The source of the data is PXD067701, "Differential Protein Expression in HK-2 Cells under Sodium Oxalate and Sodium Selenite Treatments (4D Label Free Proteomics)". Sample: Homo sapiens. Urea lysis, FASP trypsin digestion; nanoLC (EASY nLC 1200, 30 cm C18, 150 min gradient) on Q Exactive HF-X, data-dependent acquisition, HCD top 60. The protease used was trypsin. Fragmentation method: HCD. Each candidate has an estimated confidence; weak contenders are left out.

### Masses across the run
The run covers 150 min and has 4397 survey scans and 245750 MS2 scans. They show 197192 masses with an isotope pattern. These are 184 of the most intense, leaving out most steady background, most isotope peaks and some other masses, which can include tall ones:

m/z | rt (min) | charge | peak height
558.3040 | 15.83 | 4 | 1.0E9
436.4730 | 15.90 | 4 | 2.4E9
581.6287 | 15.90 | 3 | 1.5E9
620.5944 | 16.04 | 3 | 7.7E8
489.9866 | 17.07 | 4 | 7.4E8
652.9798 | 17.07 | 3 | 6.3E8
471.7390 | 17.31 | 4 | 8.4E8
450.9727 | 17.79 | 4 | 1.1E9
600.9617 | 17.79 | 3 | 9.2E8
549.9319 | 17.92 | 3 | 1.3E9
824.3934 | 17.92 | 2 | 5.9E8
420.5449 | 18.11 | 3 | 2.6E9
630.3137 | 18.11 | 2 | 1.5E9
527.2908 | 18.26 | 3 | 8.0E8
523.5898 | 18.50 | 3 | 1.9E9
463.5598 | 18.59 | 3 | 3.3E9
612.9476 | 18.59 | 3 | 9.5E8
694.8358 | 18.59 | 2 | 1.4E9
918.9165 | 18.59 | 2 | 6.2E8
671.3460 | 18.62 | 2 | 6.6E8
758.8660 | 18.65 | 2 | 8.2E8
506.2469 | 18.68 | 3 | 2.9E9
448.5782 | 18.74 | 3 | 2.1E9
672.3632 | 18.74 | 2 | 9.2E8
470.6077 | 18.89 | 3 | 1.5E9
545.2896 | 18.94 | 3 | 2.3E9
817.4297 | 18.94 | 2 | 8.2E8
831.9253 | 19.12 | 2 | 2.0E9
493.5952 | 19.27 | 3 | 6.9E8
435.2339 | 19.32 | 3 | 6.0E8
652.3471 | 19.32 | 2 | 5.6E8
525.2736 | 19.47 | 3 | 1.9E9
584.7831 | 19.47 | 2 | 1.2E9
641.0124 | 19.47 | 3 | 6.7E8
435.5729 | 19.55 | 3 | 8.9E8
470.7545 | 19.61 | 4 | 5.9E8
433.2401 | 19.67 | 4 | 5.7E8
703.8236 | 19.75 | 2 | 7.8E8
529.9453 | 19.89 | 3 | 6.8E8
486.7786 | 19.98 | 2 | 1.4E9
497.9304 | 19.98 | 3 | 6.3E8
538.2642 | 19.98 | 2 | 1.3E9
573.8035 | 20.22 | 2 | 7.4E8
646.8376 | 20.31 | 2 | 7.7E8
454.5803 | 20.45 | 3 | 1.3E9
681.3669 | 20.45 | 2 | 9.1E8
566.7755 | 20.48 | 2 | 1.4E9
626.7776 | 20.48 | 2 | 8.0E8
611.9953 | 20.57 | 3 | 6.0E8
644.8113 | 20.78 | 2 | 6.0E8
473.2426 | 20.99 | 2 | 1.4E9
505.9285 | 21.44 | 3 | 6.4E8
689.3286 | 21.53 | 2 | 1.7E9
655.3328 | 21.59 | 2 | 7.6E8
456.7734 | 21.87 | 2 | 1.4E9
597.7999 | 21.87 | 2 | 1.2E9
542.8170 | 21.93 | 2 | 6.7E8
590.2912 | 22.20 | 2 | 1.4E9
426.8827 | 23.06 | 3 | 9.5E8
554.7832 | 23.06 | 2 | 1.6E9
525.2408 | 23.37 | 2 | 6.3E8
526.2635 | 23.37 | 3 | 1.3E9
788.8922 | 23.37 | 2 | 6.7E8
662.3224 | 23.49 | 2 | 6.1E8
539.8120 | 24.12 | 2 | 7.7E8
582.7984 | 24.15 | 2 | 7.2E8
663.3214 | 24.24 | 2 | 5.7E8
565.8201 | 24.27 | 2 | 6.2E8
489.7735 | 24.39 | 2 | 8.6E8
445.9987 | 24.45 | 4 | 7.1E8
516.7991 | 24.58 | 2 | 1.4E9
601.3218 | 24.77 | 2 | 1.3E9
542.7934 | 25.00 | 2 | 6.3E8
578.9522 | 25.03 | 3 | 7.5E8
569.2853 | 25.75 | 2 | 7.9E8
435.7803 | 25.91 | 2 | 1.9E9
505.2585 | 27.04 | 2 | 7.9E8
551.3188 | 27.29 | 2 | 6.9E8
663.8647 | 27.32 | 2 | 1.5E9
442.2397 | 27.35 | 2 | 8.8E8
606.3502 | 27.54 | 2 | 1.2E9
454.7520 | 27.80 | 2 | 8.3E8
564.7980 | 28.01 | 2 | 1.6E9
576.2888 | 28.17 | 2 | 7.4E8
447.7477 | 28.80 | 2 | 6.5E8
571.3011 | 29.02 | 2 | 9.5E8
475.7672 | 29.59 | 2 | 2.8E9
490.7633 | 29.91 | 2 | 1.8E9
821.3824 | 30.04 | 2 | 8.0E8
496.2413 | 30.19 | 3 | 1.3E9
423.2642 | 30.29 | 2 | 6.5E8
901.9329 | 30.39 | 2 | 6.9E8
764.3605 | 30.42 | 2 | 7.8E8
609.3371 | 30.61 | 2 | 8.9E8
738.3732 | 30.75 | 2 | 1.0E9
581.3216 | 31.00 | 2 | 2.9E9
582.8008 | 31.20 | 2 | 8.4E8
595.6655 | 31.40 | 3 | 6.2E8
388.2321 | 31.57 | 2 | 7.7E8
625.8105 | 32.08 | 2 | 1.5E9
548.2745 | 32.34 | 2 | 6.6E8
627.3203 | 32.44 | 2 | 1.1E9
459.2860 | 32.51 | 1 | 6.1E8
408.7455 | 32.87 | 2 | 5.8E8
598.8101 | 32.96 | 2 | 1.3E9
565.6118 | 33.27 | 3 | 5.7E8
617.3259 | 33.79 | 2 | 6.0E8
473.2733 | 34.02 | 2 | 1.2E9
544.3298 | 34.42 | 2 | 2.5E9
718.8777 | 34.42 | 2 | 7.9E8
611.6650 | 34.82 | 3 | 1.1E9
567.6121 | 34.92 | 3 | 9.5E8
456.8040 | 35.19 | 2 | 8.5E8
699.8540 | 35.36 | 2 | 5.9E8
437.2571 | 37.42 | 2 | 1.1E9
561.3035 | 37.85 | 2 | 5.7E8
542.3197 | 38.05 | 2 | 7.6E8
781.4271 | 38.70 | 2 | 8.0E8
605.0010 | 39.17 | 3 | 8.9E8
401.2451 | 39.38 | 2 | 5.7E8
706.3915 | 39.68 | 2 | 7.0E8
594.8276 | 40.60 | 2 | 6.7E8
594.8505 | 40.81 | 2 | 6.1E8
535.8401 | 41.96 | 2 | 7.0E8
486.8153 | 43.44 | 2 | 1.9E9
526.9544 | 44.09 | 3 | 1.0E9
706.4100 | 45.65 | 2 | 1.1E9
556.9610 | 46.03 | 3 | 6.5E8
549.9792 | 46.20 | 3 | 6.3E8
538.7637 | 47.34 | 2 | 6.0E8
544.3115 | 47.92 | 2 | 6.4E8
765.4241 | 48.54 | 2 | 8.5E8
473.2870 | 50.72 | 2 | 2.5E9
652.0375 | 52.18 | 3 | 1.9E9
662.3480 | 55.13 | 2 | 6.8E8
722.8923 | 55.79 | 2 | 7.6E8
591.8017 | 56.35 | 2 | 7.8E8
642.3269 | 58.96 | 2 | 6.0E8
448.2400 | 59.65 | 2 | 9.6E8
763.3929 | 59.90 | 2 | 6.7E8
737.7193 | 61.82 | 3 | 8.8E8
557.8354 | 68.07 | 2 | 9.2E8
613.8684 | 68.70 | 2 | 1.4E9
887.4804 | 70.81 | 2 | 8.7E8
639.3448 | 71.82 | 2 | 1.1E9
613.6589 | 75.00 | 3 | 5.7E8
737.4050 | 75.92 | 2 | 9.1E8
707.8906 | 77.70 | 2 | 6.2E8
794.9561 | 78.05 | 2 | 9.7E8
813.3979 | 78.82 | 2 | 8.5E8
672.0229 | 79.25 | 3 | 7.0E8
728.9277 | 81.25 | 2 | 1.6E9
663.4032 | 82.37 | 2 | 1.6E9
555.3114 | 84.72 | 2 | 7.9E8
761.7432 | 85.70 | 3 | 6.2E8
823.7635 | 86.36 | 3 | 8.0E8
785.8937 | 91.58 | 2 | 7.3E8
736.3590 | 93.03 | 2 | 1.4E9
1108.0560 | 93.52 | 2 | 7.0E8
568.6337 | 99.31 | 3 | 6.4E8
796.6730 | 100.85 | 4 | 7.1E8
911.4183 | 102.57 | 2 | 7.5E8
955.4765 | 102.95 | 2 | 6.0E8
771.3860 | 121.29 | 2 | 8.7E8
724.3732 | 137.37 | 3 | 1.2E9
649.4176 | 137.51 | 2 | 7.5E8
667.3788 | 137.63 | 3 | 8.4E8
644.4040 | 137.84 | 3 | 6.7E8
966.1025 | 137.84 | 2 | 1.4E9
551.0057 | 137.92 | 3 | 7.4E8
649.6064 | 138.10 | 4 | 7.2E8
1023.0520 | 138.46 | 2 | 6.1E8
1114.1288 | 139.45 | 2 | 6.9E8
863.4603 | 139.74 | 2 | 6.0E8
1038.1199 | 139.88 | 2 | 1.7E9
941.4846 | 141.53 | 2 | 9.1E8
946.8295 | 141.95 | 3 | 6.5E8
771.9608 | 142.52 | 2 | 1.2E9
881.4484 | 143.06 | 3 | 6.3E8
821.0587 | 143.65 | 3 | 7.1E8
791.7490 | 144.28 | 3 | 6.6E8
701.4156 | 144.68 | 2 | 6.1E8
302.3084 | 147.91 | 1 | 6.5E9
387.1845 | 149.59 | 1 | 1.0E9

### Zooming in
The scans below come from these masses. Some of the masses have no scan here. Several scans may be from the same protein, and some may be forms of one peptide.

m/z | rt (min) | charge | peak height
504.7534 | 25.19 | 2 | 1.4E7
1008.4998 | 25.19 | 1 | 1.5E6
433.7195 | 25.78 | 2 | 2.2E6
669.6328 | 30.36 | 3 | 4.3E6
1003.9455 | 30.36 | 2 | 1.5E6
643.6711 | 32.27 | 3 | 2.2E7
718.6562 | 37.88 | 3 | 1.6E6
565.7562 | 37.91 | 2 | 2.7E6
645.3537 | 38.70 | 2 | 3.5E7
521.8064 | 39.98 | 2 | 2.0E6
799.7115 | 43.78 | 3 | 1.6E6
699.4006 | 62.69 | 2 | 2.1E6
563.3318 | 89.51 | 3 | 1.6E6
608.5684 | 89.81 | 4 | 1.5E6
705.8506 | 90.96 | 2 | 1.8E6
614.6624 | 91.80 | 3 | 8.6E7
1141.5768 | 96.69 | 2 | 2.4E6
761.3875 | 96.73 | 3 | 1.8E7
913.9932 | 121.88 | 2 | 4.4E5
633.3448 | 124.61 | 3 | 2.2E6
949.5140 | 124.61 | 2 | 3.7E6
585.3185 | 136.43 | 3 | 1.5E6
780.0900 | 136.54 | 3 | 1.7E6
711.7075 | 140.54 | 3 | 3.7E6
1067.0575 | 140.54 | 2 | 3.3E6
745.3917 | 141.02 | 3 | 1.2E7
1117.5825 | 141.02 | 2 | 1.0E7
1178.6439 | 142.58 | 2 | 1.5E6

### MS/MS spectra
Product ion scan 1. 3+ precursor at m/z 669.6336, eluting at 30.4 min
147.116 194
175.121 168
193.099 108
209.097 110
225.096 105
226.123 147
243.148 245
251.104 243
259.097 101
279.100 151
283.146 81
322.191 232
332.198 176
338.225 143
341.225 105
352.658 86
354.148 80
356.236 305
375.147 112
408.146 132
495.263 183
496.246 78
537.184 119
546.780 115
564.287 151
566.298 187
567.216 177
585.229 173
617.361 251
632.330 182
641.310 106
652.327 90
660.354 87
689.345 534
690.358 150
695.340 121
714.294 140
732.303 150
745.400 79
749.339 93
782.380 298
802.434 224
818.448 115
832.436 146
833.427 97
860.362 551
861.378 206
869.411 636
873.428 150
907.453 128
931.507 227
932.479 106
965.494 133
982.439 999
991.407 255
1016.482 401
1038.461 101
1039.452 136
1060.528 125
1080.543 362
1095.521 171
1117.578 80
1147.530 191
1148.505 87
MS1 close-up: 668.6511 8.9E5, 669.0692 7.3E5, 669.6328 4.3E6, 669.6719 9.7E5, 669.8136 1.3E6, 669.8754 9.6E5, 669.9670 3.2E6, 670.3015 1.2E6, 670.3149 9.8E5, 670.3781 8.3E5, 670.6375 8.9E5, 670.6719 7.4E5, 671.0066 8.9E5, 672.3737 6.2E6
Assignments: y(1) +K (147.12), y(3) +GQ (332.20), y(4) +Y (495.26), y(5) +A (566.30), y(6) +E (695.34), y(7) +S (782.38), y(8) +S (869.41), y(9) +F (1016.48), y(10) +M (1147.53), b(2) +SH (225.10), b(3) +E (354.15), b(6) +GSS (585.23), b(7) +F (732.30), b(8) +Q (860.36), b(9) +M (991.41), b(6)-H2O (567.22), b(7)-H2O (714.29)
Top hit: SHEGSSFQMFSSEAYGQK, probability 99%

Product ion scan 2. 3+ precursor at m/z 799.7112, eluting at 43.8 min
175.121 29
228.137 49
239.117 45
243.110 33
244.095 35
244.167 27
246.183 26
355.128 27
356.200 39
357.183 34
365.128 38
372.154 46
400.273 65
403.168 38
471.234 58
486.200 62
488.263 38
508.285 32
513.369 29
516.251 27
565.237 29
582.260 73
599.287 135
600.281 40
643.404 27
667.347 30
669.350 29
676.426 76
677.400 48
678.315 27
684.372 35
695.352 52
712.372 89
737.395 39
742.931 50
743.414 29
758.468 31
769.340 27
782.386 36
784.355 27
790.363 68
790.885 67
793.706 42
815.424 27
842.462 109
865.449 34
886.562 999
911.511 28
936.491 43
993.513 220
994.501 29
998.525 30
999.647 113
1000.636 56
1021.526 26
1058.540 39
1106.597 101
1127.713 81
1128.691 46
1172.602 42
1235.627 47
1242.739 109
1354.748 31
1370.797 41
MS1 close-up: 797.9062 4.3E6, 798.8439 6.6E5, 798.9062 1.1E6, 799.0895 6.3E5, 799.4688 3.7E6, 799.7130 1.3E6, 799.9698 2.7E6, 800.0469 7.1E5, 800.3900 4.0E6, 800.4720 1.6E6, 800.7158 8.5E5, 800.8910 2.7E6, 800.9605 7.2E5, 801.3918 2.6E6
Assignments: no ion series assigned
Top hit: unassigned

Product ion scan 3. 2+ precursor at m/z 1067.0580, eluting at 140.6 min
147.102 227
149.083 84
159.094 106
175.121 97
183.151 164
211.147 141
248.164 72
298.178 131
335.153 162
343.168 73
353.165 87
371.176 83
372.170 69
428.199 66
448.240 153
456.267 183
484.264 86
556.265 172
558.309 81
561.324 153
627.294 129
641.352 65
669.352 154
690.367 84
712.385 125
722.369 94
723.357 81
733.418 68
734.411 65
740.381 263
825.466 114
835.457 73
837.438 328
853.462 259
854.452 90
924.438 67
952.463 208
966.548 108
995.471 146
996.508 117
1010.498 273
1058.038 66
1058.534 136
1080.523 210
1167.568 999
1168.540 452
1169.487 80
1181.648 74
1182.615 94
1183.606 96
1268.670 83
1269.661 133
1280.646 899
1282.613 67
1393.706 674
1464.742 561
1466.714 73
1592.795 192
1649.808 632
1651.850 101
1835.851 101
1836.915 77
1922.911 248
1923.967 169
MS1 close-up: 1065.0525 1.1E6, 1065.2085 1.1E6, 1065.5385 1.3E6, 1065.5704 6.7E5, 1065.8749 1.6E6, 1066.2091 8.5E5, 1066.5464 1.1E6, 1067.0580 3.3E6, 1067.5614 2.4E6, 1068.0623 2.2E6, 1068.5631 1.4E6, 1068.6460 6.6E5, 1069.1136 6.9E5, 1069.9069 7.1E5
Assignments: y(1) +R (175.12), y(2) +C(+57.02) (335.15), y(3) +L (448.24), y(4) +L (561.32), y(5) +E (690.37), y(6) +F (837.44), y(7) +D (952.46), y(8) +Q (1080.52), y(9) +S (1167.57), y(10) +L (1280.65), y(11) +L (1393.71), y(12) +A (1464.74), y(13) +Q (1592.80), y(14) +G (1649.81), y(16) +SW (1922.91), y(17)^2 +P (1010.50), b(2) +LP (211.15), b(3) +S (298.18), b(4) +W (484.26), b(6) +GQ (669.35), b(7) +A (740.38), b(8) +L (853.46), b(9) +L (966.55), b(11) +SQ (1181.65), b(7)-H2O (722.37), b(7)-NH3 (723.36), b(8)-H2O (835.46), a(2) (183.15), a(4) (456.27), a(7) (712.39), a(8) (825.47), precursor-H2O^2 (1058.04), precursor-NH3^2 (1058.53), internal PSW-H2O (353.17), internal PSW (371.18), internal WGQ (372.17), internal PSWG (428.20), internal PSWGQA (627.29), imm(W) (159.09)
Top hit: LPSWGQALLSQDFELLC(+57.02)R, probability 99%

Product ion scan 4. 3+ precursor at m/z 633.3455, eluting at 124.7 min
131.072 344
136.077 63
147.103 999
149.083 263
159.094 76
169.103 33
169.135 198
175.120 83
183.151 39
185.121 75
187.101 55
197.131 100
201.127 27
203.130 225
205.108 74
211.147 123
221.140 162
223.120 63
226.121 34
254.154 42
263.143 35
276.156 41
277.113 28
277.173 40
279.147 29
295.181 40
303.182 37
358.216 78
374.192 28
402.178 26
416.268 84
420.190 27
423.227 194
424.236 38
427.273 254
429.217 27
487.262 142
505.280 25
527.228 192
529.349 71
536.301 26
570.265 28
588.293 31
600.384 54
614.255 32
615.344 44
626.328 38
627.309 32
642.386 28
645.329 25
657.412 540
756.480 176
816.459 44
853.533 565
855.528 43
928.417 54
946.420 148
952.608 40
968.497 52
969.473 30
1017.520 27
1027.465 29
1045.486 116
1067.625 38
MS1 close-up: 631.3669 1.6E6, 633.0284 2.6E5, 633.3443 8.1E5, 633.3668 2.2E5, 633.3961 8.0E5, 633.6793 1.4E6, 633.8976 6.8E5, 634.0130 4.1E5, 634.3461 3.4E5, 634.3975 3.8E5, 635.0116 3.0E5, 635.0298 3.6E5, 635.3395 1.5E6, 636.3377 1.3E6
Assignments: y(1) +R (175.12), y(2) +Q (303.18), y(3) +I (416.27), y(4) +L (529.35), y(5) +A (600.38), y(6) +G (657.41), y(7) +V (756.48), y(8) +P (853.53), y(8)^2 (427.27), y(9) +V (952.61), y(10) +D (1067.63), b(5) (420.19), b(7) +PA (588.29), b(10) +GWD (946.42), b(11) +V (1045.49), b(5)-H2O (402.18), b(7)-H2O (570.27), b(10)-H2O (928.42), b(11)-H2O (1027.47), internal PAG (226.12), internal PVG (254.15), internal PAGWD (527.23), imm(W) (159.09)
Top hit: AGFGSPAGWDVPVGALIQR, probability 99%

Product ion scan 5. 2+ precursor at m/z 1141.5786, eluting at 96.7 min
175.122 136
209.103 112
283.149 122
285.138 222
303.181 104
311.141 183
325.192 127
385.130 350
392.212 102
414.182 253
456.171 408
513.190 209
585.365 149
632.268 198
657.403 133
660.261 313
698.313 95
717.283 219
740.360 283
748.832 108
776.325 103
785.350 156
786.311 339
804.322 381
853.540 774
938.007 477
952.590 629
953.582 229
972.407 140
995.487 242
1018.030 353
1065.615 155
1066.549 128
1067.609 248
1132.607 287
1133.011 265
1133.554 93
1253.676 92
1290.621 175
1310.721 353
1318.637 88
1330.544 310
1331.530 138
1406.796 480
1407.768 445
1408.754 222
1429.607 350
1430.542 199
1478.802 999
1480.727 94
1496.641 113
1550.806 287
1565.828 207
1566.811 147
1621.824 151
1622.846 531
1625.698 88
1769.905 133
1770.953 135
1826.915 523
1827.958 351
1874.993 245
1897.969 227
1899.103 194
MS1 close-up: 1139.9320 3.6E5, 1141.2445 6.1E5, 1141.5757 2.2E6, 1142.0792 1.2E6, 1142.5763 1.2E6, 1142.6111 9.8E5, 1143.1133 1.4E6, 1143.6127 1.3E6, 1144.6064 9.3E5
Against scan 4, this peptide measures about 384.13 Da heavier. Shared peaks include that scan's y(1), y(2), y(6), y(8), y(9) and y(10). Moved by the same mass: that scan's b(5) to 804.32 (b(8) here), b(7) to 972.41 (b(10) here), b(10) to 1330.54 (b(13) here), b(11) to 1429.61 (b(14) here).
Assignments: y(1) +R (175.12), y(2) +Q (303.18), y(6) (657.40), y(8) +PV (853.54), y(9) +V (952.59), y(10) +D (1067.61), y(11) +W (1253.68), y(12) +G (1310.72), y(14) +PA (1478.80), y(15) +S (1565.83), y(16) +G (1622.85), y(17) +F (1769.91), y(19) +AG (1897.97), y(20)^2 +H (1018.03), b(3) +SC(+57.02)H (385.13), b(4) +A (456.17), b(5) +G (513.19), b(6) +F (660.26), b(7) +G (717.28), b(8) +S (804.32), b(10) +PA (972.41), b(13) +GWD (1330.54), b(14) +V (1429.61), b(16) +PV (1625.70), b(8)-H2O (786.31), internal HA (209.10)
Top hit: SC(+57.02)HAGFGSPAGWDVPVGALIQR, probability 99%

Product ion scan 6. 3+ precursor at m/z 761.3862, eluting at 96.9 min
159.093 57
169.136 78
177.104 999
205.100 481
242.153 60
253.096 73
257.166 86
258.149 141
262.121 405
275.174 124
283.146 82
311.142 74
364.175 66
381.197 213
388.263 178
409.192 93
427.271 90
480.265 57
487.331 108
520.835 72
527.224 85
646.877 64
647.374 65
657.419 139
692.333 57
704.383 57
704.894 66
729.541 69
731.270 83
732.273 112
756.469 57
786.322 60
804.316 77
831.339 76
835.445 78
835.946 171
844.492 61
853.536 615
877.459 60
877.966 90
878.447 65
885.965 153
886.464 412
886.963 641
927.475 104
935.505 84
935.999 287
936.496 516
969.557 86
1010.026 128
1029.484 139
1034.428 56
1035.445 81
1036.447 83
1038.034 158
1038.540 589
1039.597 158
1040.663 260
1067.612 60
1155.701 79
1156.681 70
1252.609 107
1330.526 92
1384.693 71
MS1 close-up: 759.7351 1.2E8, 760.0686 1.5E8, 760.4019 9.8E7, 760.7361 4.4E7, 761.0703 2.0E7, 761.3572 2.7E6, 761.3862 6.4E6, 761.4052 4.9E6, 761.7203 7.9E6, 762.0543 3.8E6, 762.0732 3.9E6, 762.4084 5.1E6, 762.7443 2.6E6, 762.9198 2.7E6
The same neutral mass as scan 5, at another charge and at about the same time. Recurring here: scan 5's b(8), b(13), y(8) and y(10).
Assignments: y(7) (756.47), y(8) +P (853.54), y(8)^2 (427.27), y(10) +DV (1067.61), b(8) (804.32), b(13) (1330.53), imm(W) (159.09)
Top hit: SC(+57.02)HAGFGSPAGWDVPVGALIQR, probability 60%

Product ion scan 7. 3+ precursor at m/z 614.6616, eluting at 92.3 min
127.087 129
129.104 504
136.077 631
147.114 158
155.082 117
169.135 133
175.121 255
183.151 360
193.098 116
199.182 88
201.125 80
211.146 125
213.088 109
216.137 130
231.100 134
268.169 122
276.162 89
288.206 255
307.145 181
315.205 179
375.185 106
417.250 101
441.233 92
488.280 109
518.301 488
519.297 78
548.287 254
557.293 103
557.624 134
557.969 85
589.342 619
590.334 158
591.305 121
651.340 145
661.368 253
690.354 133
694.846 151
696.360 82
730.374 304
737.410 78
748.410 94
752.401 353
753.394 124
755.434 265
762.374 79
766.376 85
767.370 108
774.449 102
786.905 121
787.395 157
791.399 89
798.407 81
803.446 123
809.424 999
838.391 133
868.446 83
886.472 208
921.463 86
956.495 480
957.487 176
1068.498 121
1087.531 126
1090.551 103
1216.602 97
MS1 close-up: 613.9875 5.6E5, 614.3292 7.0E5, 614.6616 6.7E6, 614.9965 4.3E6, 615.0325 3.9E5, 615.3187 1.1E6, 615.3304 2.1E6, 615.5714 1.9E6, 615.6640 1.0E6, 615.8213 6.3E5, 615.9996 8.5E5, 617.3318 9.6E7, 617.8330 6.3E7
Assignments: y(1) +K (147.11), y(2) +C(+57.02) (307.15), y(5) +GAI (548.29), y(6) +I (661.37), y(7) +I (774.45), b(7) (767.37), b(8) +A (838.39), b(10) +TE (1068.50), b(11)^2 +I (591.31), y(1)-H2O (129.10), y(8)-NH3 (886.47), b(7)-H2O^2 (375.19)
Top hit: HENITTAATEIIGAIC(+57.02)K, probability 90%

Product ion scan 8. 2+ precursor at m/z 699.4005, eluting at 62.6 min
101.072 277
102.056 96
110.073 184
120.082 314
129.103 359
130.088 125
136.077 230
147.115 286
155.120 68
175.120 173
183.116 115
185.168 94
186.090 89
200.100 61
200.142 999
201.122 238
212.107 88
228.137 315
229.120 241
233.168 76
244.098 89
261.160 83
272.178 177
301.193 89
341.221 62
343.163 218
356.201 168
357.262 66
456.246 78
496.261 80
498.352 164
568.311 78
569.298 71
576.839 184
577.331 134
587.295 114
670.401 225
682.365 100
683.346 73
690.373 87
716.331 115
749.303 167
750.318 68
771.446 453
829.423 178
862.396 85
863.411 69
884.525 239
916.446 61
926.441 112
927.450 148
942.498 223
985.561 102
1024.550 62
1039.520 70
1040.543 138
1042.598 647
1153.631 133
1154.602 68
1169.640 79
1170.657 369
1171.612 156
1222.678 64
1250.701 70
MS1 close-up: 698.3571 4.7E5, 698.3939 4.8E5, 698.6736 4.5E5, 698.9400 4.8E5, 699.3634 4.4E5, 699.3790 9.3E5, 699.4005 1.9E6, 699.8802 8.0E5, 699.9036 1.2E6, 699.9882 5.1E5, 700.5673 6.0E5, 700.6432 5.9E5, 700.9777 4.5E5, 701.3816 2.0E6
Assignments: y(1) +R (175.12), y(2) +P (272.18), y(4) +IL (498.35), y(6) +GD (670.40), y(7) +T (771.45), y(8) +I (884.53), y(9) +T (985.56), y(10) +G (1042.60), y(11) +Q (1170.66), b(2) +NI (228.14), b(3) +Q (356.20), y(11)-NH3 (1153.63), b(5)-H2O (496.26), a(2) (200.14), imm(Q) (101.07)
Top hit: NIQGTITGDILPR, probability 99%

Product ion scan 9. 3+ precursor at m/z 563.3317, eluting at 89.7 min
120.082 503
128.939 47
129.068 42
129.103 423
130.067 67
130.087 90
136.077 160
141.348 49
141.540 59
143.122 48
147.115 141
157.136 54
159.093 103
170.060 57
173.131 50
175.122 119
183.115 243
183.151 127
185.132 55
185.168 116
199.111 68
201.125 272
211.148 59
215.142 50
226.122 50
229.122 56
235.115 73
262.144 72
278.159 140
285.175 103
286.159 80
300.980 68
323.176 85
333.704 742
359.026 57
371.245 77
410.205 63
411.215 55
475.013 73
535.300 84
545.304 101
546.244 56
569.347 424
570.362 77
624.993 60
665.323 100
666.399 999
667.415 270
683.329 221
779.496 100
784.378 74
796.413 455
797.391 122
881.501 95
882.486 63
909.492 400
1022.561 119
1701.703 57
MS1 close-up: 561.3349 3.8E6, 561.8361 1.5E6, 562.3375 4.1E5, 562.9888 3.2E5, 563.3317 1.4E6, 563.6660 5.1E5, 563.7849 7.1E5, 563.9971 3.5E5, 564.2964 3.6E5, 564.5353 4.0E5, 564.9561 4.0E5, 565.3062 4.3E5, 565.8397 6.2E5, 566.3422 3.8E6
Assignments: y(1) +R (175.12), y(3) +PV (371.25), y(5) +PT (569.35), y(5)^2 (285.18), y(6) +P (666.40), y(6)^2 (333.70), y(7) +L (779.50), b(2) +LP (211.15), b(6) (683.33), b(7) +L (796.41), b(8) +L (909.49), b(9) +L (1022.56), b(6)-H2O (665.32), a(2) (183.15), a(8) (881.50), internal PT (199.11), internal PQ (226.12), internal PPQ (323.18), internal PPQS (410.21)
Top hit: LPPQSC(+57.02)LLLPPTPVR, probability 99%

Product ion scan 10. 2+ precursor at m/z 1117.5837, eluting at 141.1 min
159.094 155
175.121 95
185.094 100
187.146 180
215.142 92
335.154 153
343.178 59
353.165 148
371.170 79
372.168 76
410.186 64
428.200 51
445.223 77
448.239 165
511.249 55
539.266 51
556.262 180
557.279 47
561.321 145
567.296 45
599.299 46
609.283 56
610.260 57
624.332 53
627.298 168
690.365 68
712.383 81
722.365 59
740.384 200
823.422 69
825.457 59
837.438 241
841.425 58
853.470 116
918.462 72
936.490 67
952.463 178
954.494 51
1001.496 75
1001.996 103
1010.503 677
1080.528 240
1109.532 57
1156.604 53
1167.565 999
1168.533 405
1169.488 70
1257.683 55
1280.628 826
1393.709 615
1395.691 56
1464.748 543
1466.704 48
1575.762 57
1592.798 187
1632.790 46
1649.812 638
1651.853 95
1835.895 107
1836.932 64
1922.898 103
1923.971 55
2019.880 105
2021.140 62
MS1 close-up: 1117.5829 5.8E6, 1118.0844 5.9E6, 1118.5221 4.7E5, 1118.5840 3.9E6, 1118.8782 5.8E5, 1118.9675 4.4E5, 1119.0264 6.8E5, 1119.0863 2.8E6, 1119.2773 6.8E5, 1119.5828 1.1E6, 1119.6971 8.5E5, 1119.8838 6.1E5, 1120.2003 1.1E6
Compared with scan 3, this peptide measures about 101.05 Da heavier. Recurring here: that scan's y(8), y(9), y(10), y(11), y(12), y(13), y(14) and y(17)^2. Moved by the same mass: that scan's b(7) to 841.43 (b(8) here), b(8) to 954.49 (b(9) here).
Assignments: y(1) +R (175.12), y(2) +C(+57.02) (335.15), y(3) +L (448.24), y(4) +L (561.32), y(5) +E (690.37), y(6) +F (837.44), y(7) +D (952.46), y(8) +Q (1080.53), y(9) +S (1167.57), y(10) +L (1280.63), y(11) +L (1393.71), y(12) +A (1464.75), y(13) +Q (1592.80), y(14) +G (1649.81), y(15) +W (1835.90), y(15)^2 (918.46), y(17)^2 +PS (1010.50), b(2) +TL (215.14), b(8) (841.43), b(9) +L (954.49), y(13)-NH3 (1575.76), y(14)-NH3 (1632.79), y(17)-H2O^2 (1001.50), y(17)-NH3^2 (1002.00), b(5)-H2O (567.30), b(8)-H2O (823.42), b(9)-H2O (936.49), a(2) (187.15), internal PS (185.09), internal WGQ (372.17), imm(W) (159.09)
Top hit: TLPSWGQALLSQDFELLC(+57.02)R, probability 99%

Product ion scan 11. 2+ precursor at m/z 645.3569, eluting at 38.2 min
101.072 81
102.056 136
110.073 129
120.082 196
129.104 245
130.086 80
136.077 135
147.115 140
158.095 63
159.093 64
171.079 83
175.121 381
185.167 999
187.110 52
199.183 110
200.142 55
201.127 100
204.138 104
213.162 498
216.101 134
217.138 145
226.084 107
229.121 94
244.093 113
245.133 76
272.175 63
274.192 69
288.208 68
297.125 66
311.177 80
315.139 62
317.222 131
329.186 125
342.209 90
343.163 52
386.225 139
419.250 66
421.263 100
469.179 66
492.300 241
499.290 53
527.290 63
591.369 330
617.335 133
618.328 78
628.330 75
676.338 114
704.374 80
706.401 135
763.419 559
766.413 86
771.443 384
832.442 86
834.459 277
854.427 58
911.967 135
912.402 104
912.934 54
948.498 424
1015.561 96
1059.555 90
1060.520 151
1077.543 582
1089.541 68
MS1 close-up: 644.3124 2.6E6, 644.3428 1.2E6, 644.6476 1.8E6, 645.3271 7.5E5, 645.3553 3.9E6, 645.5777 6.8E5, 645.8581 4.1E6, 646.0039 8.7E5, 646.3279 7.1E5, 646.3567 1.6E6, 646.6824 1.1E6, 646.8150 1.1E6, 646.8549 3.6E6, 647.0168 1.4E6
Assignments: y(1) +R (175.12), y(2) +V (274.19), y(3) +F (421.26), y(4) +A (492.30), y(5) +V (591.37), y(6) +D (706.40), y(7) +G (763.42), y(8) +A (834.46), y(9) +N (948.50), y(10) +E (1077.54), b(2) +LV (213.16), b(3) +E (342.21), b(5) +NA (527.29), y(1)-NH3 (158.10), y(10)-NH3 (1060.52), a(2) (185.17), internal VE-CO (201.13), internal VE (229.12), imm(E) (102.06), imm(F) (120.08)
Top hit: LVENAGDVAFVR, probability 99%

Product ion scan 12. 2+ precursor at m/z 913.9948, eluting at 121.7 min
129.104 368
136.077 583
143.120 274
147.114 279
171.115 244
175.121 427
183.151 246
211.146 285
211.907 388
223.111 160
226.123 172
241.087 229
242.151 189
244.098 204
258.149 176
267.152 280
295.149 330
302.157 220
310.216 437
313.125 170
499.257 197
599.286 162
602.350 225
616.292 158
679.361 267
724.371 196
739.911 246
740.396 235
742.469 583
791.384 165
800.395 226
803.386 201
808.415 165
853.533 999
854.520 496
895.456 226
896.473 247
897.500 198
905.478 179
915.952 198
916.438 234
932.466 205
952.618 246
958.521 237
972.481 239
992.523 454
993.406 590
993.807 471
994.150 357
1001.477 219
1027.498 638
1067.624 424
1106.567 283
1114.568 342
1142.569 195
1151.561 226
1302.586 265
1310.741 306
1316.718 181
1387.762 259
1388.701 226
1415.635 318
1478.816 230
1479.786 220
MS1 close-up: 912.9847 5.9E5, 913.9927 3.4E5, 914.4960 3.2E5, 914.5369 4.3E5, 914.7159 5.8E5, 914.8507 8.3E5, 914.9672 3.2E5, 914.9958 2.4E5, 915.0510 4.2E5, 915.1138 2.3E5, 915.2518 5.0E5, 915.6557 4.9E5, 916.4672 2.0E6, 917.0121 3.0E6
Against scan 4, this peptide measures about 71.04 Da lighter. Recurring here: scan 4's y(1), y(8) and y(10).
Assignments: y(1) +R (175.12), y(8) (853.53), y(10) +DV (1067.62), y(12) +GW (1310.74), y(14) +PA (1478.82), y(14)^2 (739.91), precursor-NH3^2 (905.48)
Top hit: GFGSPAGWDVPVGALIQR, probability 60%

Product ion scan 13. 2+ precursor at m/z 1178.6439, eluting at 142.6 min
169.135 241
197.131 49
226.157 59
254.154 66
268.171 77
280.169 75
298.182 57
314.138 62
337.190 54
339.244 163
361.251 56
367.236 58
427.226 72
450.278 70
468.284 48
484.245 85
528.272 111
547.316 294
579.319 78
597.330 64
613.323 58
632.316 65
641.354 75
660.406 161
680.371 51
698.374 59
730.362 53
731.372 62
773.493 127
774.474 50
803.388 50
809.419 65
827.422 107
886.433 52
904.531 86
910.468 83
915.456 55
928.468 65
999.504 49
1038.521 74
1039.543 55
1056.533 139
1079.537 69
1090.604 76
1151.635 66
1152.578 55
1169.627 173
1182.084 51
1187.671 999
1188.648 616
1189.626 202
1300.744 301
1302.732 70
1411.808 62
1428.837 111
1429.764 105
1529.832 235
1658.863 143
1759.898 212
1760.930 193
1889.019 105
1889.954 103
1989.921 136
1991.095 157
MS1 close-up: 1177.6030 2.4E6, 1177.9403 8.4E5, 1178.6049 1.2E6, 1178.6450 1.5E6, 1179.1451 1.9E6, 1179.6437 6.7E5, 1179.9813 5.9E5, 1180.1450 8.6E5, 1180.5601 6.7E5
Assignments: y(3) +TLK (361.25), y(5) +GE (547.32), y(6) +I (660.41), y(7) +L (773.49), y(8) +M (904.53), y(9) +W (1090.60), y(10) +P (1187.67), y(11) +L (1300.74), y(13) +TQ (1529.83), y(14) +E (1658.86), y(15) +T (1759.90), y(16) +E (1889.02), b(3) +LGP (268.17), b(4) +V (367.24), b(5) +T (468.28), b(6) +E (597.33), b(7) +T (698.37), b(8) +E (827.42), b(9) +T (928.47), b(10) +Q (1056.53), b(11) +L (1169.63), b(5)-H2O (450.28), b(6)-H2O (579.32), b(7)-H2O (680.37), b(8)-H2O (809.42), b(9)-H2O (910.47), b(10)-H2O (1038.52), b(11)-NH3 (1152.58), a(4) (339.24), internal PV-CO (169.14), internal PV (197.13), internal GPV (254.15), internal LPWM (528.27), internal PWMLI (641.35)
Top hit: LGPVTETETQLPWMLIGETLK, probability 99%

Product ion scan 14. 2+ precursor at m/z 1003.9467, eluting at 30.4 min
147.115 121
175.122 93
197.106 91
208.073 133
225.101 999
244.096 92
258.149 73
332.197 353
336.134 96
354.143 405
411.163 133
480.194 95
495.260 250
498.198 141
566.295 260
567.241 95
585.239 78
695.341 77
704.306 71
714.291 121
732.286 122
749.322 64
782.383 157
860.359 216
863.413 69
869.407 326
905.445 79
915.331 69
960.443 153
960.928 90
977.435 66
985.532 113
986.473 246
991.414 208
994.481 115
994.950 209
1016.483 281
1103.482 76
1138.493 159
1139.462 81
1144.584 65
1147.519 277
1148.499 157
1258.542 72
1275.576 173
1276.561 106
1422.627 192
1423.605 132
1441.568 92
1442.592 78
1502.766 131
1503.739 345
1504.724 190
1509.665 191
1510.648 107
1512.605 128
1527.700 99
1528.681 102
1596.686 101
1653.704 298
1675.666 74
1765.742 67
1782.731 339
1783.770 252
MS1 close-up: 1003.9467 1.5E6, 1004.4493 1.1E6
Same neutral mass as scan 1, at another charge and at about the same time. Shared peaks include that scan's y(3), y(4), y(5), y(6), y(7), y(8), y(9) and y(10).
Assignments: y(1) +K (147.12), y(3) +GQ (332.20), y(4) +Y (495.26), y(5) +A (566.30), y(6) +E (695.34), y(7) +S (782.38), y(8) +S (869.41), y(9) +F (1016.48), y(10) +M (1147.52), y(11) +Q (1275.58), y(12) +F (1422.63), y(13) +S (1509.67), y(14) +S (1596.69), y(15) +G (1653.70), y(16) +E (1782.73), b(2) +SH (225.10), b(3) +E (354.14), b(4) +G (411.16), b(5) +S (498.20), b(6) +S (585.24), b(7) +F (732.29), b(8) +Q (860.36), b(9) +M (991.41), b(13) (1441.57), b(14) +A (1512.61), b(15) +Y (1675.67), y(2)-NH3 (258.15), y(11)-NH3 (1258.54), y(16)-NH3 (1765.74), b(3)-H2O (336.13), b(5)-H2O (480.19), b(7)-H2O (714.29), a(2) (197.11), a(7) (704.31), precursor-H2O^2 (994.95)
Top hit: SHEGSSFQMFSSEAYGQK, probability 99%

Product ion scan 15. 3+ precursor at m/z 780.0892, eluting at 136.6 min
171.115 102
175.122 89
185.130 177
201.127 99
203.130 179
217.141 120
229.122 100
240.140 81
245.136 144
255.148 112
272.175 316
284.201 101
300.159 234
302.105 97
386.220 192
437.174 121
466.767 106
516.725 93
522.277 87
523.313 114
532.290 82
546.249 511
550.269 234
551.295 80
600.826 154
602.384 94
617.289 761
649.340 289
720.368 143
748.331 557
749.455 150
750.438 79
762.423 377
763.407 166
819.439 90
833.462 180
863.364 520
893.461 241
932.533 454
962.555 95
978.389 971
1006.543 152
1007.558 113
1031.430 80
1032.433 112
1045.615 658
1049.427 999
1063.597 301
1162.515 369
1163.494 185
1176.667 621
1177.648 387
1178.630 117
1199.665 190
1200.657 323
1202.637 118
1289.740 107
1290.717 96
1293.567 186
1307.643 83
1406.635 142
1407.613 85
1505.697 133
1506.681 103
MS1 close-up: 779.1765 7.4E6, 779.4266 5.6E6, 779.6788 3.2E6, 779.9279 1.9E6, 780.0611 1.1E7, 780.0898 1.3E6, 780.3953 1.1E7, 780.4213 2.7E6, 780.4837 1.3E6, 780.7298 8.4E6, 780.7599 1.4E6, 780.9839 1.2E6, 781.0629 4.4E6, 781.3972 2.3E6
Assignments: y(6) (602.38), y(7) +F (749.46), y(9) +NV (962.56), y(10) +T (1063.60), y(11) +L (1176.67), b(9) (1049.43), b(10) +I (1162.52), y(2)-NH3 (201.13), y(10)-H2O (1045.62), y(10)-H2O^2 (523.31), b(9)-H2O (1031.43), b(9)-NH3 (1032.43)
Top hit: QKPGHPEC(+57.02)DILTNVFAILSAK, probability 90%

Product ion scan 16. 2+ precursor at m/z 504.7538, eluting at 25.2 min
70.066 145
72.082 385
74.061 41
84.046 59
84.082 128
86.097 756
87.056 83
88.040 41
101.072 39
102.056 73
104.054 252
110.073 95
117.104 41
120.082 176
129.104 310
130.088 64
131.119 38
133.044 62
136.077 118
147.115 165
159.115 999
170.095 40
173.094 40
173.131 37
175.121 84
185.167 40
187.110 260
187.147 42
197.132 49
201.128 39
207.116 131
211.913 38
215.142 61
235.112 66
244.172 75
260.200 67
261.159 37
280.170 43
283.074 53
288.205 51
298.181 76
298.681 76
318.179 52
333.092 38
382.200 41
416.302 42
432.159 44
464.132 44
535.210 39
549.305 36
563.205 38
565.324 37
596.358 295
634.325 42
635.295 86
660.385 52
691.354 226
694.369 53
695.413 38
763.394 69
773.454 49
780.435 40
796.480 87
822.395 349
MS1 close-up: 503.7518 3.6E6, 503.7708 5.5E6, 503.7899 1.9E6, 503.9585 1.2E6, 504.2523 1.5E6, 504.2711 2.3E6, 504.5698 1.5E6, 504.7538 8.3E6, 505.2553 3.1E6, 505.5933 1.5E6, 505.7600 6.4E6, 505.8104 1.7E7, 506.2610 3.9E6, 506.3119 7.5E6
Assignments: y(1) +K (147.12), y(2) +L (260.20), y(5) +C(+57.02)DV (634.33), y(6) +G (691.35), y(7) +M (822.40), b(2) +SV (187.11), b(5) +MGC(+57.02) (535.21), y(1)-H2O (129.10), y(1)-NH3 (130.09), a(2) (159.12), internal GC(+57.02)D (333.09), internal GC(+57.02)DV (432.16), internal MGC(+57.02)D (464.13), imm(V) (72.08), imm(K-NH3) (84.08), imm(L/I) (86.10), imm(D) (88.04), imm(M) (104.05), imm(C(cam)) (133.04)
Top hit: SVMGC(+57.02)DVLK, probability 99%

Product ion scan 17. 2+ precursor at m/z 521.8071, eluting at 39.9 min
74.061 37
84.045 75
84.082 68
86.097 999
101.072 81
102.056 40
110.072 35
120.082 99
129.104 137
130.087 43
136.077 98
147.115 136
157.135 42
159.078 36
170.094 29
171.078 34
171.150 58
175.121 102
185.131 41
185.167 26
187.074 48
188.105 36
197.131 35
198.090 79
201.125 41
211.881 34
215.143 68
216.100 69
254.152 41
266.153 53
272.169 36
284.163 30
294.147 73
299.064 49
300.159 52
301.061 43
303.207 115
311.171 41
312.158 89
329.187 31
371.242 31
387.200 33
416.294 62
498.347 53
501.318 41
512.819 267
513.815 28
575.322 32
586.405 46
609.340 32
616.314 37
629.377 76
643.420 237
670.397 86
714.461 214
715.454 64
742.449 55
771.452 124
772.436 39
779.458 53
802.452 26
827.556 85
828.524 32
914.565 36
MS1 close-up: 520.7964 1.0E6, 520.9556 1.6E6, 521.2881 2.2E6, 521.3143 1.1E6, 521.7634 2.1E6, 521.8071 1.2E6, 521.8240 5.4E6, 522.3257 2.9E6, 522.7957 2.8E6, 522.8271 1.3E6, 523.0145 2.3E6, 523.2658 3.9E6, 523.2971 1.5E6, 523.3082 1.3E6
Against scan 8, the neutral mass is about 355.19 Da lighter. Recurring here: that scan's y(1), y(4), y(6) and y(7).
Assignments: y(1) +R (175.12), y(4) +ILP (498.35), y(6) +GD (670.40), y(7) +T (771.45), b(2) +GT (159.08), b(3)-H2O (254.15), imm(T) (74.06), imm(L/I) (86.10)
Top hit: GTITGDILPR, probability 75%

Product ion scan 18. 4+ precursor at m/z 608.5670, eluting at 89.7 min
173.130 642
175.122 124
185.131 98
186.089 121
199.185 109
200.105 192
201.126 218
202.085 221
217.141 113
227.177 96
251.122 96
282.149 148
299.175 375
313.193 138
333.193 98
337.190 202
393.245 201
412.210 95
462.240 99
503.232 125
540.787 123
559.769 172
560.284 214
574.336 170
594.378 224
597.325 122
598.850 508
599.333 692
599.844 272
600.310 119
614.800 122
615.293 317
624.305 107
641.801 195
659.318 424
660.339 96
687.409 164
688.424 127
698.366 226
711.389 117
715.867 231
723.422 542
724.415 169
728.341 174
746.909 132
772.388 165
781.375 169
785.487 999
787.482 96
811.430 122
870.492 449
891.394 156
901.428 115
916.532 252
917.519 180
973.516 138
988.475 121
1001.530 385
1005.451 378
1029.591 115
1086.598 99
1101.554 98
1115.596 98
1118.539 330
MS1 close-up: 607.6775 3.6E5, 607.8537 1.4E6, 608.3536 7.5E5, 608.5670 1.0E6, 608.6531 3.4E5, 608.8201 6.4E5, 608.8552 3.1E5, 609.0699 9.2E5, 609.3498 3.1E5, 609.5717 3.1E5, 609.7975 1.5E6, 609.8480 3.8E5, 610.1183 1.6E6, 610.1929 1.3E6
Assignments: y(1) +R (175.12), y(3) +TG (333.19), y(4) +E (462.24), y(6) +EH (728.34), y(7) +Y (891.39), y(8) +N (1005.45), y(8)^2 (503.23), y(9) +L (1118.54), y(9)^2 (559.77), y(11)^2 +AQ (659.32), y(12)^2 +L (715.87), y(13)^2 +M (781.38), b(5) (594.38), b(6) +E (723.42), b(7) +F (870.49), b(8) +M (1001.53), y(10)-H2O^2 (614.80), y(10)-NH3^2 (615.29), y(13)-H2O^2 (772.39), internal LAQ (313.19)
Top hit: LRPNLEFMLAQLNYEHETGR, probability 99%

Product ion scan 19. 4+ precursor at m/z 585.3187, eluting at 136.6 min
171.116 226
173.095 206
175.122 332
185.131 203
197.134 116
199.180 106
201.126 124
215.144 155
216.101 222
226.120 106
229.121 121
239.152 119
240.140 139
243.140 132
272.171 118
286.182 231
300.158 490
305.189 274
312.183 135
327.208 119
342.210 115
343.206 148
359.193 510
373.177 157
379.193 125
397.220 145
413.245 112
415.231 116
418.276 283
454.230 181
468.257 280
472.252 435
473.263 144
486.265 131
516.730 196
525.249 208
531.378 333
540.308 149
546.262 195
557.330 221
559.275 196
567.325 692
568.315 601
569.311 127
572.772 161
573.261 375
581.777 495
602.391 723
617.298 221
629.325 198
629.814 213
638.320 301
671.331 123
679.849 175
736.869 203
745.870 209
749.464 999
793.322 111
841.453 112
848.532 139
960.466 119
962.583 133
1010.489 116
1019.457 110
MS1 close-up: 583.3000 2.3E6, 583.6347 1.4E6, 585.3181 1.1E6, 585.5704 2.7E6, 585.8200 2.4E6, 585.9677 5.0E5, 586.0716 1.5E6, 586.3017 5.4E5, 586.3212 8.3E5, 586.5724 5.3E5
Assignments: y(3) +SAK (305.19), y(4) +L (418.28), y(6) +AI (602.39), y(7) +F (749.46), y(8) +V (848.53), y(9) +N (962.58), b(10)^2 (581.78), b(11)^2 +L (638.32), b(13)^2 +TN (745.87), y(2)-NH3 (201.13), b(2)-H2O (239.15), b(2)-NH3 (240.14), b(7)-NH3^2 (379.19), b(9)-NH3^2 (516.73), b(10)-H2O^2 (572.77), b(10)-NH3^2 (573.26), b(11)-H2O^2 (629.33), b(11)-NH3^2 (629.81), b(12)-H2O^2 (679.85), b(13)-H2O^2 (736.87)
Top hit: QKPGHPEC(+57.02)DILTNVFAILSAK, probability 90%

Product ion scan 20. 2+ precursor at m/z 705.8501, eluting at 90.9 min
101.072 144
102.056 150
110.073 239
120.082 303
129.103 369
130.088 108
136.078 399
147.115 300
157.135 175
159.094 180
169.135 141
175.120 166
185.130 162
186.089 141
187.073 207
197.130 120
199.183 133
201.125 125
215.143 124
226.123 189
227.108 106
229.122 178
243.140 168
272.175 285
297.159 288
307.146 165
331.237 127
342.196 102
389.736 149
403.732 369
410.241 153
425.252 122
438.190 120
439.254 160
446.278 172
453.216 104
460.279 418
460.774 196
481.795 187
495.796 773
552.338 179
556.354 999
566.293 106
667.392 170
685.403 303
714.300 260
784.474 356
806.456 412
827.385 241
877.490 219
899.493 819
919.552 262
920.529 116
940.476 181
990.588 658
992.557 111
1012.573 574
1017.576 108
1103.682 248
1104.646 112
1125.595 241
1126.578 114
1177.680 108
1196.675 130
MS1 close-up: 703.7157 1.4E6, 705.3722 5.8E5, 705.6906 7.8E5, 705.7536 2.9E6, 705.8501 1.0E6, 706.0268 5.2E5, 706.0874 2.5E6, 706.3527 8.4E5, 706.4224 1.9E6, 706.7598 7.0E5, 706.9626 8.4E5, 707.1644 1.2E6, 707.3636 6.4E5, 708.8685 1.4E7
Assignments: y(1) +K (147.12), y(2) +C(+57.02) (307.15), y(3) +M (438.19), y(5) +FE (714.30), y(6) +L (827.39), y(7) +L (940.48), b(2) +EG (187.07), y(1)-H2O (129.10), y(1)-NH3 (130.09), b(5)-H2O (453.22), b(6)-H2O (566.29), a(1) (102.06), imm(Q) (101.07), imm(F) (120.08)
Top hit: EGVGQLLFEMC(+57.02)K, probability 90%

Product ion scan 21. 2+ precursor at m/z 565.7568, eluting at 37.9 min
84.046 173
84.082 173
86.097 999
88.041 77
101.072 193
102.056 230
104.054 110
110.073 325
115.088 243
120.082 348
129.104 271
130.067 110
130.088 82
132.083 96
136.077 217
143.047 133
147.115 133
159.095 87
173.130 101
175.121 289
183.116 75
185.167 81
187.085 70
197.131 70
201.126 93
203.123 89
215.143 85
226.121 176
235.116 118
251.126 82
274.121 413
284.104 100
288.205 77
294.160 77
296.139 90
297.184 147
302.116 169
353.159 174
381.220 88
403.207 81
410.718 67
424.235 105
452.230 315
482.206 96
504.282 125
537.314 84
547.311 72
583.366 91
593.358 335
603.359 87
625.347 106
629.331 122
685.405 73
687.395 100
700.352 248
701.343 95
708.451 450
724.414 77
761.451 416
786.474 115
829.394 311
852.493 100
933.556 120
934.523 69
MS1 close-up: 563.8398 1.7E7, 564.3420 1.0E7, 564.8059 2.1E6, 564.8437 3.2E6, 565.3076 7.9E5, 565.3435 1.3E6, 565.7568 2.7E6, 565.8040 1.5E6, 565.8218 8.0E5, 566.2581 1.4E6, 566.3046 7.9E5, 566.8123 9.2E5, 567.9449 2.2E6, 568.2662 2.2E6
Assignments: no ion series assigned
Top hit: no reliable match

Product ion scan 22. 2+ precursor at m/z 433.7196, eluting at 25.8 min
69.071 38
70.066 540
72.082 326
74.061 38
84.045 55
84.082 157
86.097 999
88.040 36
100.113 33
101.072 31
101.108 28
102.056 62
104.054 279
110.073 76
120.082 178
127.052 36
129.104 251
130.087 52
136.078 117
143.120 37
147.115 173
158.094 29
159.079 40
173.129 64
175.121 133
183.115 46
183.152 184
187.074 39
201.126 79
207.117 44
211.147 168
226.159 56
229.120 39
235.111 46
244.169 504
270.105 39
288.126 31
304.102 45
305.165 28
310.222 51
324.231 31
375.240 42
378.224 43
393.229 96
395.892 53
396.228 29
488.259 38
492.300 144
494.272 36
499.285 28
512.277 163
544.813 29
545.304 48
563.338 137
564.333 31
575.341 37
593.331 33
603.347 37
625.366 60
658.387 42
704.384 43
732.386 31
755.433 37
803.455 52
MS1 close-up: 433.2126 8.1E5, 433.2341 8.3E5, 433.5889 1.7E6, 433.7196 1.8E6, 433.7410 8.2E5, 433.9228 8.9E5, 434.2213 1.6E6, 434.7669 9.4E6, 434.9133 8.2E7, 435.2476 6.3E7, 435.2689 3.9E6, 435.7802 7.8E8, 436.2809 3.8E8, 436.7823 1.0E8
Assignments: y(1) +R (175.12), y(3) +AF (393.23), y(4) +V (492.30), y(5) +A (563.34), b(3) +GDM (304.10), y(1)-NH3 (158.09), y(2)-NH3 (305.17), imm(V) (72.08), imm(D) (88.04), imm(M) (104.05), imm(F) (120.08)
Top hit: GDMAVAFR, probability 65%

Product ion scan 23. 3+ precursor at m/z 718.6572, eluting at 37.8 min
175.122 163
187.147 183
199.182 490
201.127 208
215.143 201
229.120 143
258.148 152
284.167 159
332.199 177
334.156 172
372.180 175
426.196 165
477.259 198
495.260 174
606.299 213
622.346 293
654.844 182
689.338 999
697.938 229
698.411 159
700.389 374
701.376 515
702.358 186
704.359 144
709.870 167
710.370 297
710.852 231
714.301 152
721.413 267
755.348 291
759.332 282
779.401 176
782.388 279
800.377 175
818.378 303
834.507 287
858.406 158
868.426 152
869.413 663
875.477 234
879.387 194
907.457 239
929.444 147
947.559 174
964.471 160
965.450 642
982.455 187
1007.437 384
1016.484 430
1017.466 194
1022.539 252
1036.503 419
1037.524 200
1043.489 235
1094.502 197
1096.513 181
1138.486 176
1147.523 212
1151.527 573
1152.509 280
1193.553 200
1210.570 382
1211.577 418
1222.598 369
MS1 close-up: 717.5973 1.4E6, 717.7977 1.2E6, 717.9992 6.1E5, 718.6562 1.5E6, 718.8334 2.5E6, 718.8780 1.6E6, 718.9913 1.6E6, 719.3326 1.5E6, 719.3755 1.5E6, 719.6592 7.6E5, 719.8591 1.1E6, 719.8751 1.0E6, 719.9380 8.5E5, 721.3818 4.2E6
Relative to scan 1, the neutral mass is about 147.07 Da heavier. The peaks in common include scan 1's y(3), y(4), y(8), y(9) and y(10). Shifted by that mass: that scan's b(8) to 1007.44 (b(9) here), b(9) to 1138.49 (b(10) here).
Assignments: y(3) +GQK (332.20), y(4) +Y (495.26), y(8) (869.41), y(9) +F (1016.48), y(10) +M (1147.52), y(13)^2 +SFQ (755.35), b(9) (1007.44), b(10) +M (1138.49), y(2)-NH3 (258.15), y(15)-H2O^2 (818.38), b(7)-H2O (714.30)
Top hit: FSHEGSSFQMFSSEAYGQK, probability 90%

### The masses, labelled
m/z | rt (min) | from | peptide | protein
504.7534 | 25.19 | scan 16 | SVMGC(+57.02)DVLK | MELTF
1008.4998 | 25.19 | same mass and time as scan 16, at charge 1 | SVMGC(+57.02)DVLK | MELTF
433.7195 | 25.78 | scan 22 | GDMAVAFR (uncertain) | MELTF, if the peptide is right
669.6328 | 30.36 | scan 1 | SHEGSSFQMFSSEAYGQK | MELTF
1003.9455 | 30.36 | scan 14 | SHEGSSFQMFSSEAYGQK | MELTF
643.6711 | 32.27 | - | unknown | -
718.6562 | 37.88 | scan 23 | FSHEGSSFQMFSSEAYGQK | MELTF
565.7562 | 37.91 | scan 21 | unknown | -
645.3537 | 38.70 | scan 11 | LVENAGDVAFVR | MELTF
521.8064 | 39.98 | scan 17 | GTITGDILPR (uncertain) | UTP20, if the peptide is right
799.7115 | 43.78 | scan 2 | unknown | -
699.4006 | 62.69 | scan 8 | NIQGTITGDILPR | UTP20
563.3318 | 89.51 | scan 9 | LPPQSC(+57.02)LLLPPTPVR | UTP20
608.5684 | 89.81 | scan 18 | LRPNLEFMLAQLNYEHETGR | UTP20
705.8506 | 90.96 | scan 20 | EGVGQLLFEMC(+57.02)K | UTP20
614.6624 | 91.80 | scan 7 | HENITTAATEIIGAIC(+57.02)K | UTP20
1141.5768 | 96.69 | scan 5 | SC(+57.02)HAGFGSPAGWDVPVGALIQR | MELTF
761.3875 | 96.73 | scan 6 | SC(+57.02)HAGFGSPAGWDVPVGALIQR (uncertain) | MELTF, if the peptide is right
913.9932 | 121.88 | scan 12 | GFGSPAGWDVPVGALIQR (uncertain) | MELTF, if the peptide is right
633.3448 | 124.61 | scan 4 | AGFGSPAGWDVPVGALIQR | MELTF
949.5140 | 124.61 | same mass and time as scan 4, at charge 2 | AGFGSPAGWDVPVGALIQR | MELTF
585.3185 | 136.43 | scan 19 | QKPGHPEC(+57.02)DILTNVFAILSAK | UTP20
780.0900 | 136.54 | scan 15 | QKPGHPEC(+57.02)DILTNVFAILSAK | UTP20
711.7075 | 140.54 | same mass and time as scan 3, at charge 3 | LPSWGQALLSQDFELLC(+57.02)R | MELTF
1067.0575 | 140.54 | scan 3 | LPSWGQALLSQDFELLC(+57.02)R | MELTF
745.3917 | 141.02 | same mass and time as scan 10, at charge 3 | TLPSWGQALLSQDFELLC(+57.02)R | MELTF
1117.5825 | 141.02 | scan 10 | TLPSWGQALLSQDFELLC(+57.02)R | MELTF
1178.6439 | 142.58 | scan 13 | LGPVTETETQLPWMLIGETLK | UTP20

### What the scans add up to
- Scans 1, 3, 4, 5, 10, 11, 14, 16 and 23: 8 peptides of Melanotransferrin (MELTF, P08582). These scans cover residues 154-162, 240-258, 303-321, 475-496 and 563-574 of its 738 residues. Scans 6, 12 and 22 may belong here too.
- Scans 7, 8, 9, 13, 15, 18, 19 and 20: 7 peptides of Small subunit processome component 20 homolog (UTP20, O75691). These scans cover residues 222-233, 254-274, 1222-1242, 1629-1645, 1778-1790, 2053-2067 and 2281-2300 of its 2785 residues. Scan 17 may belong here too.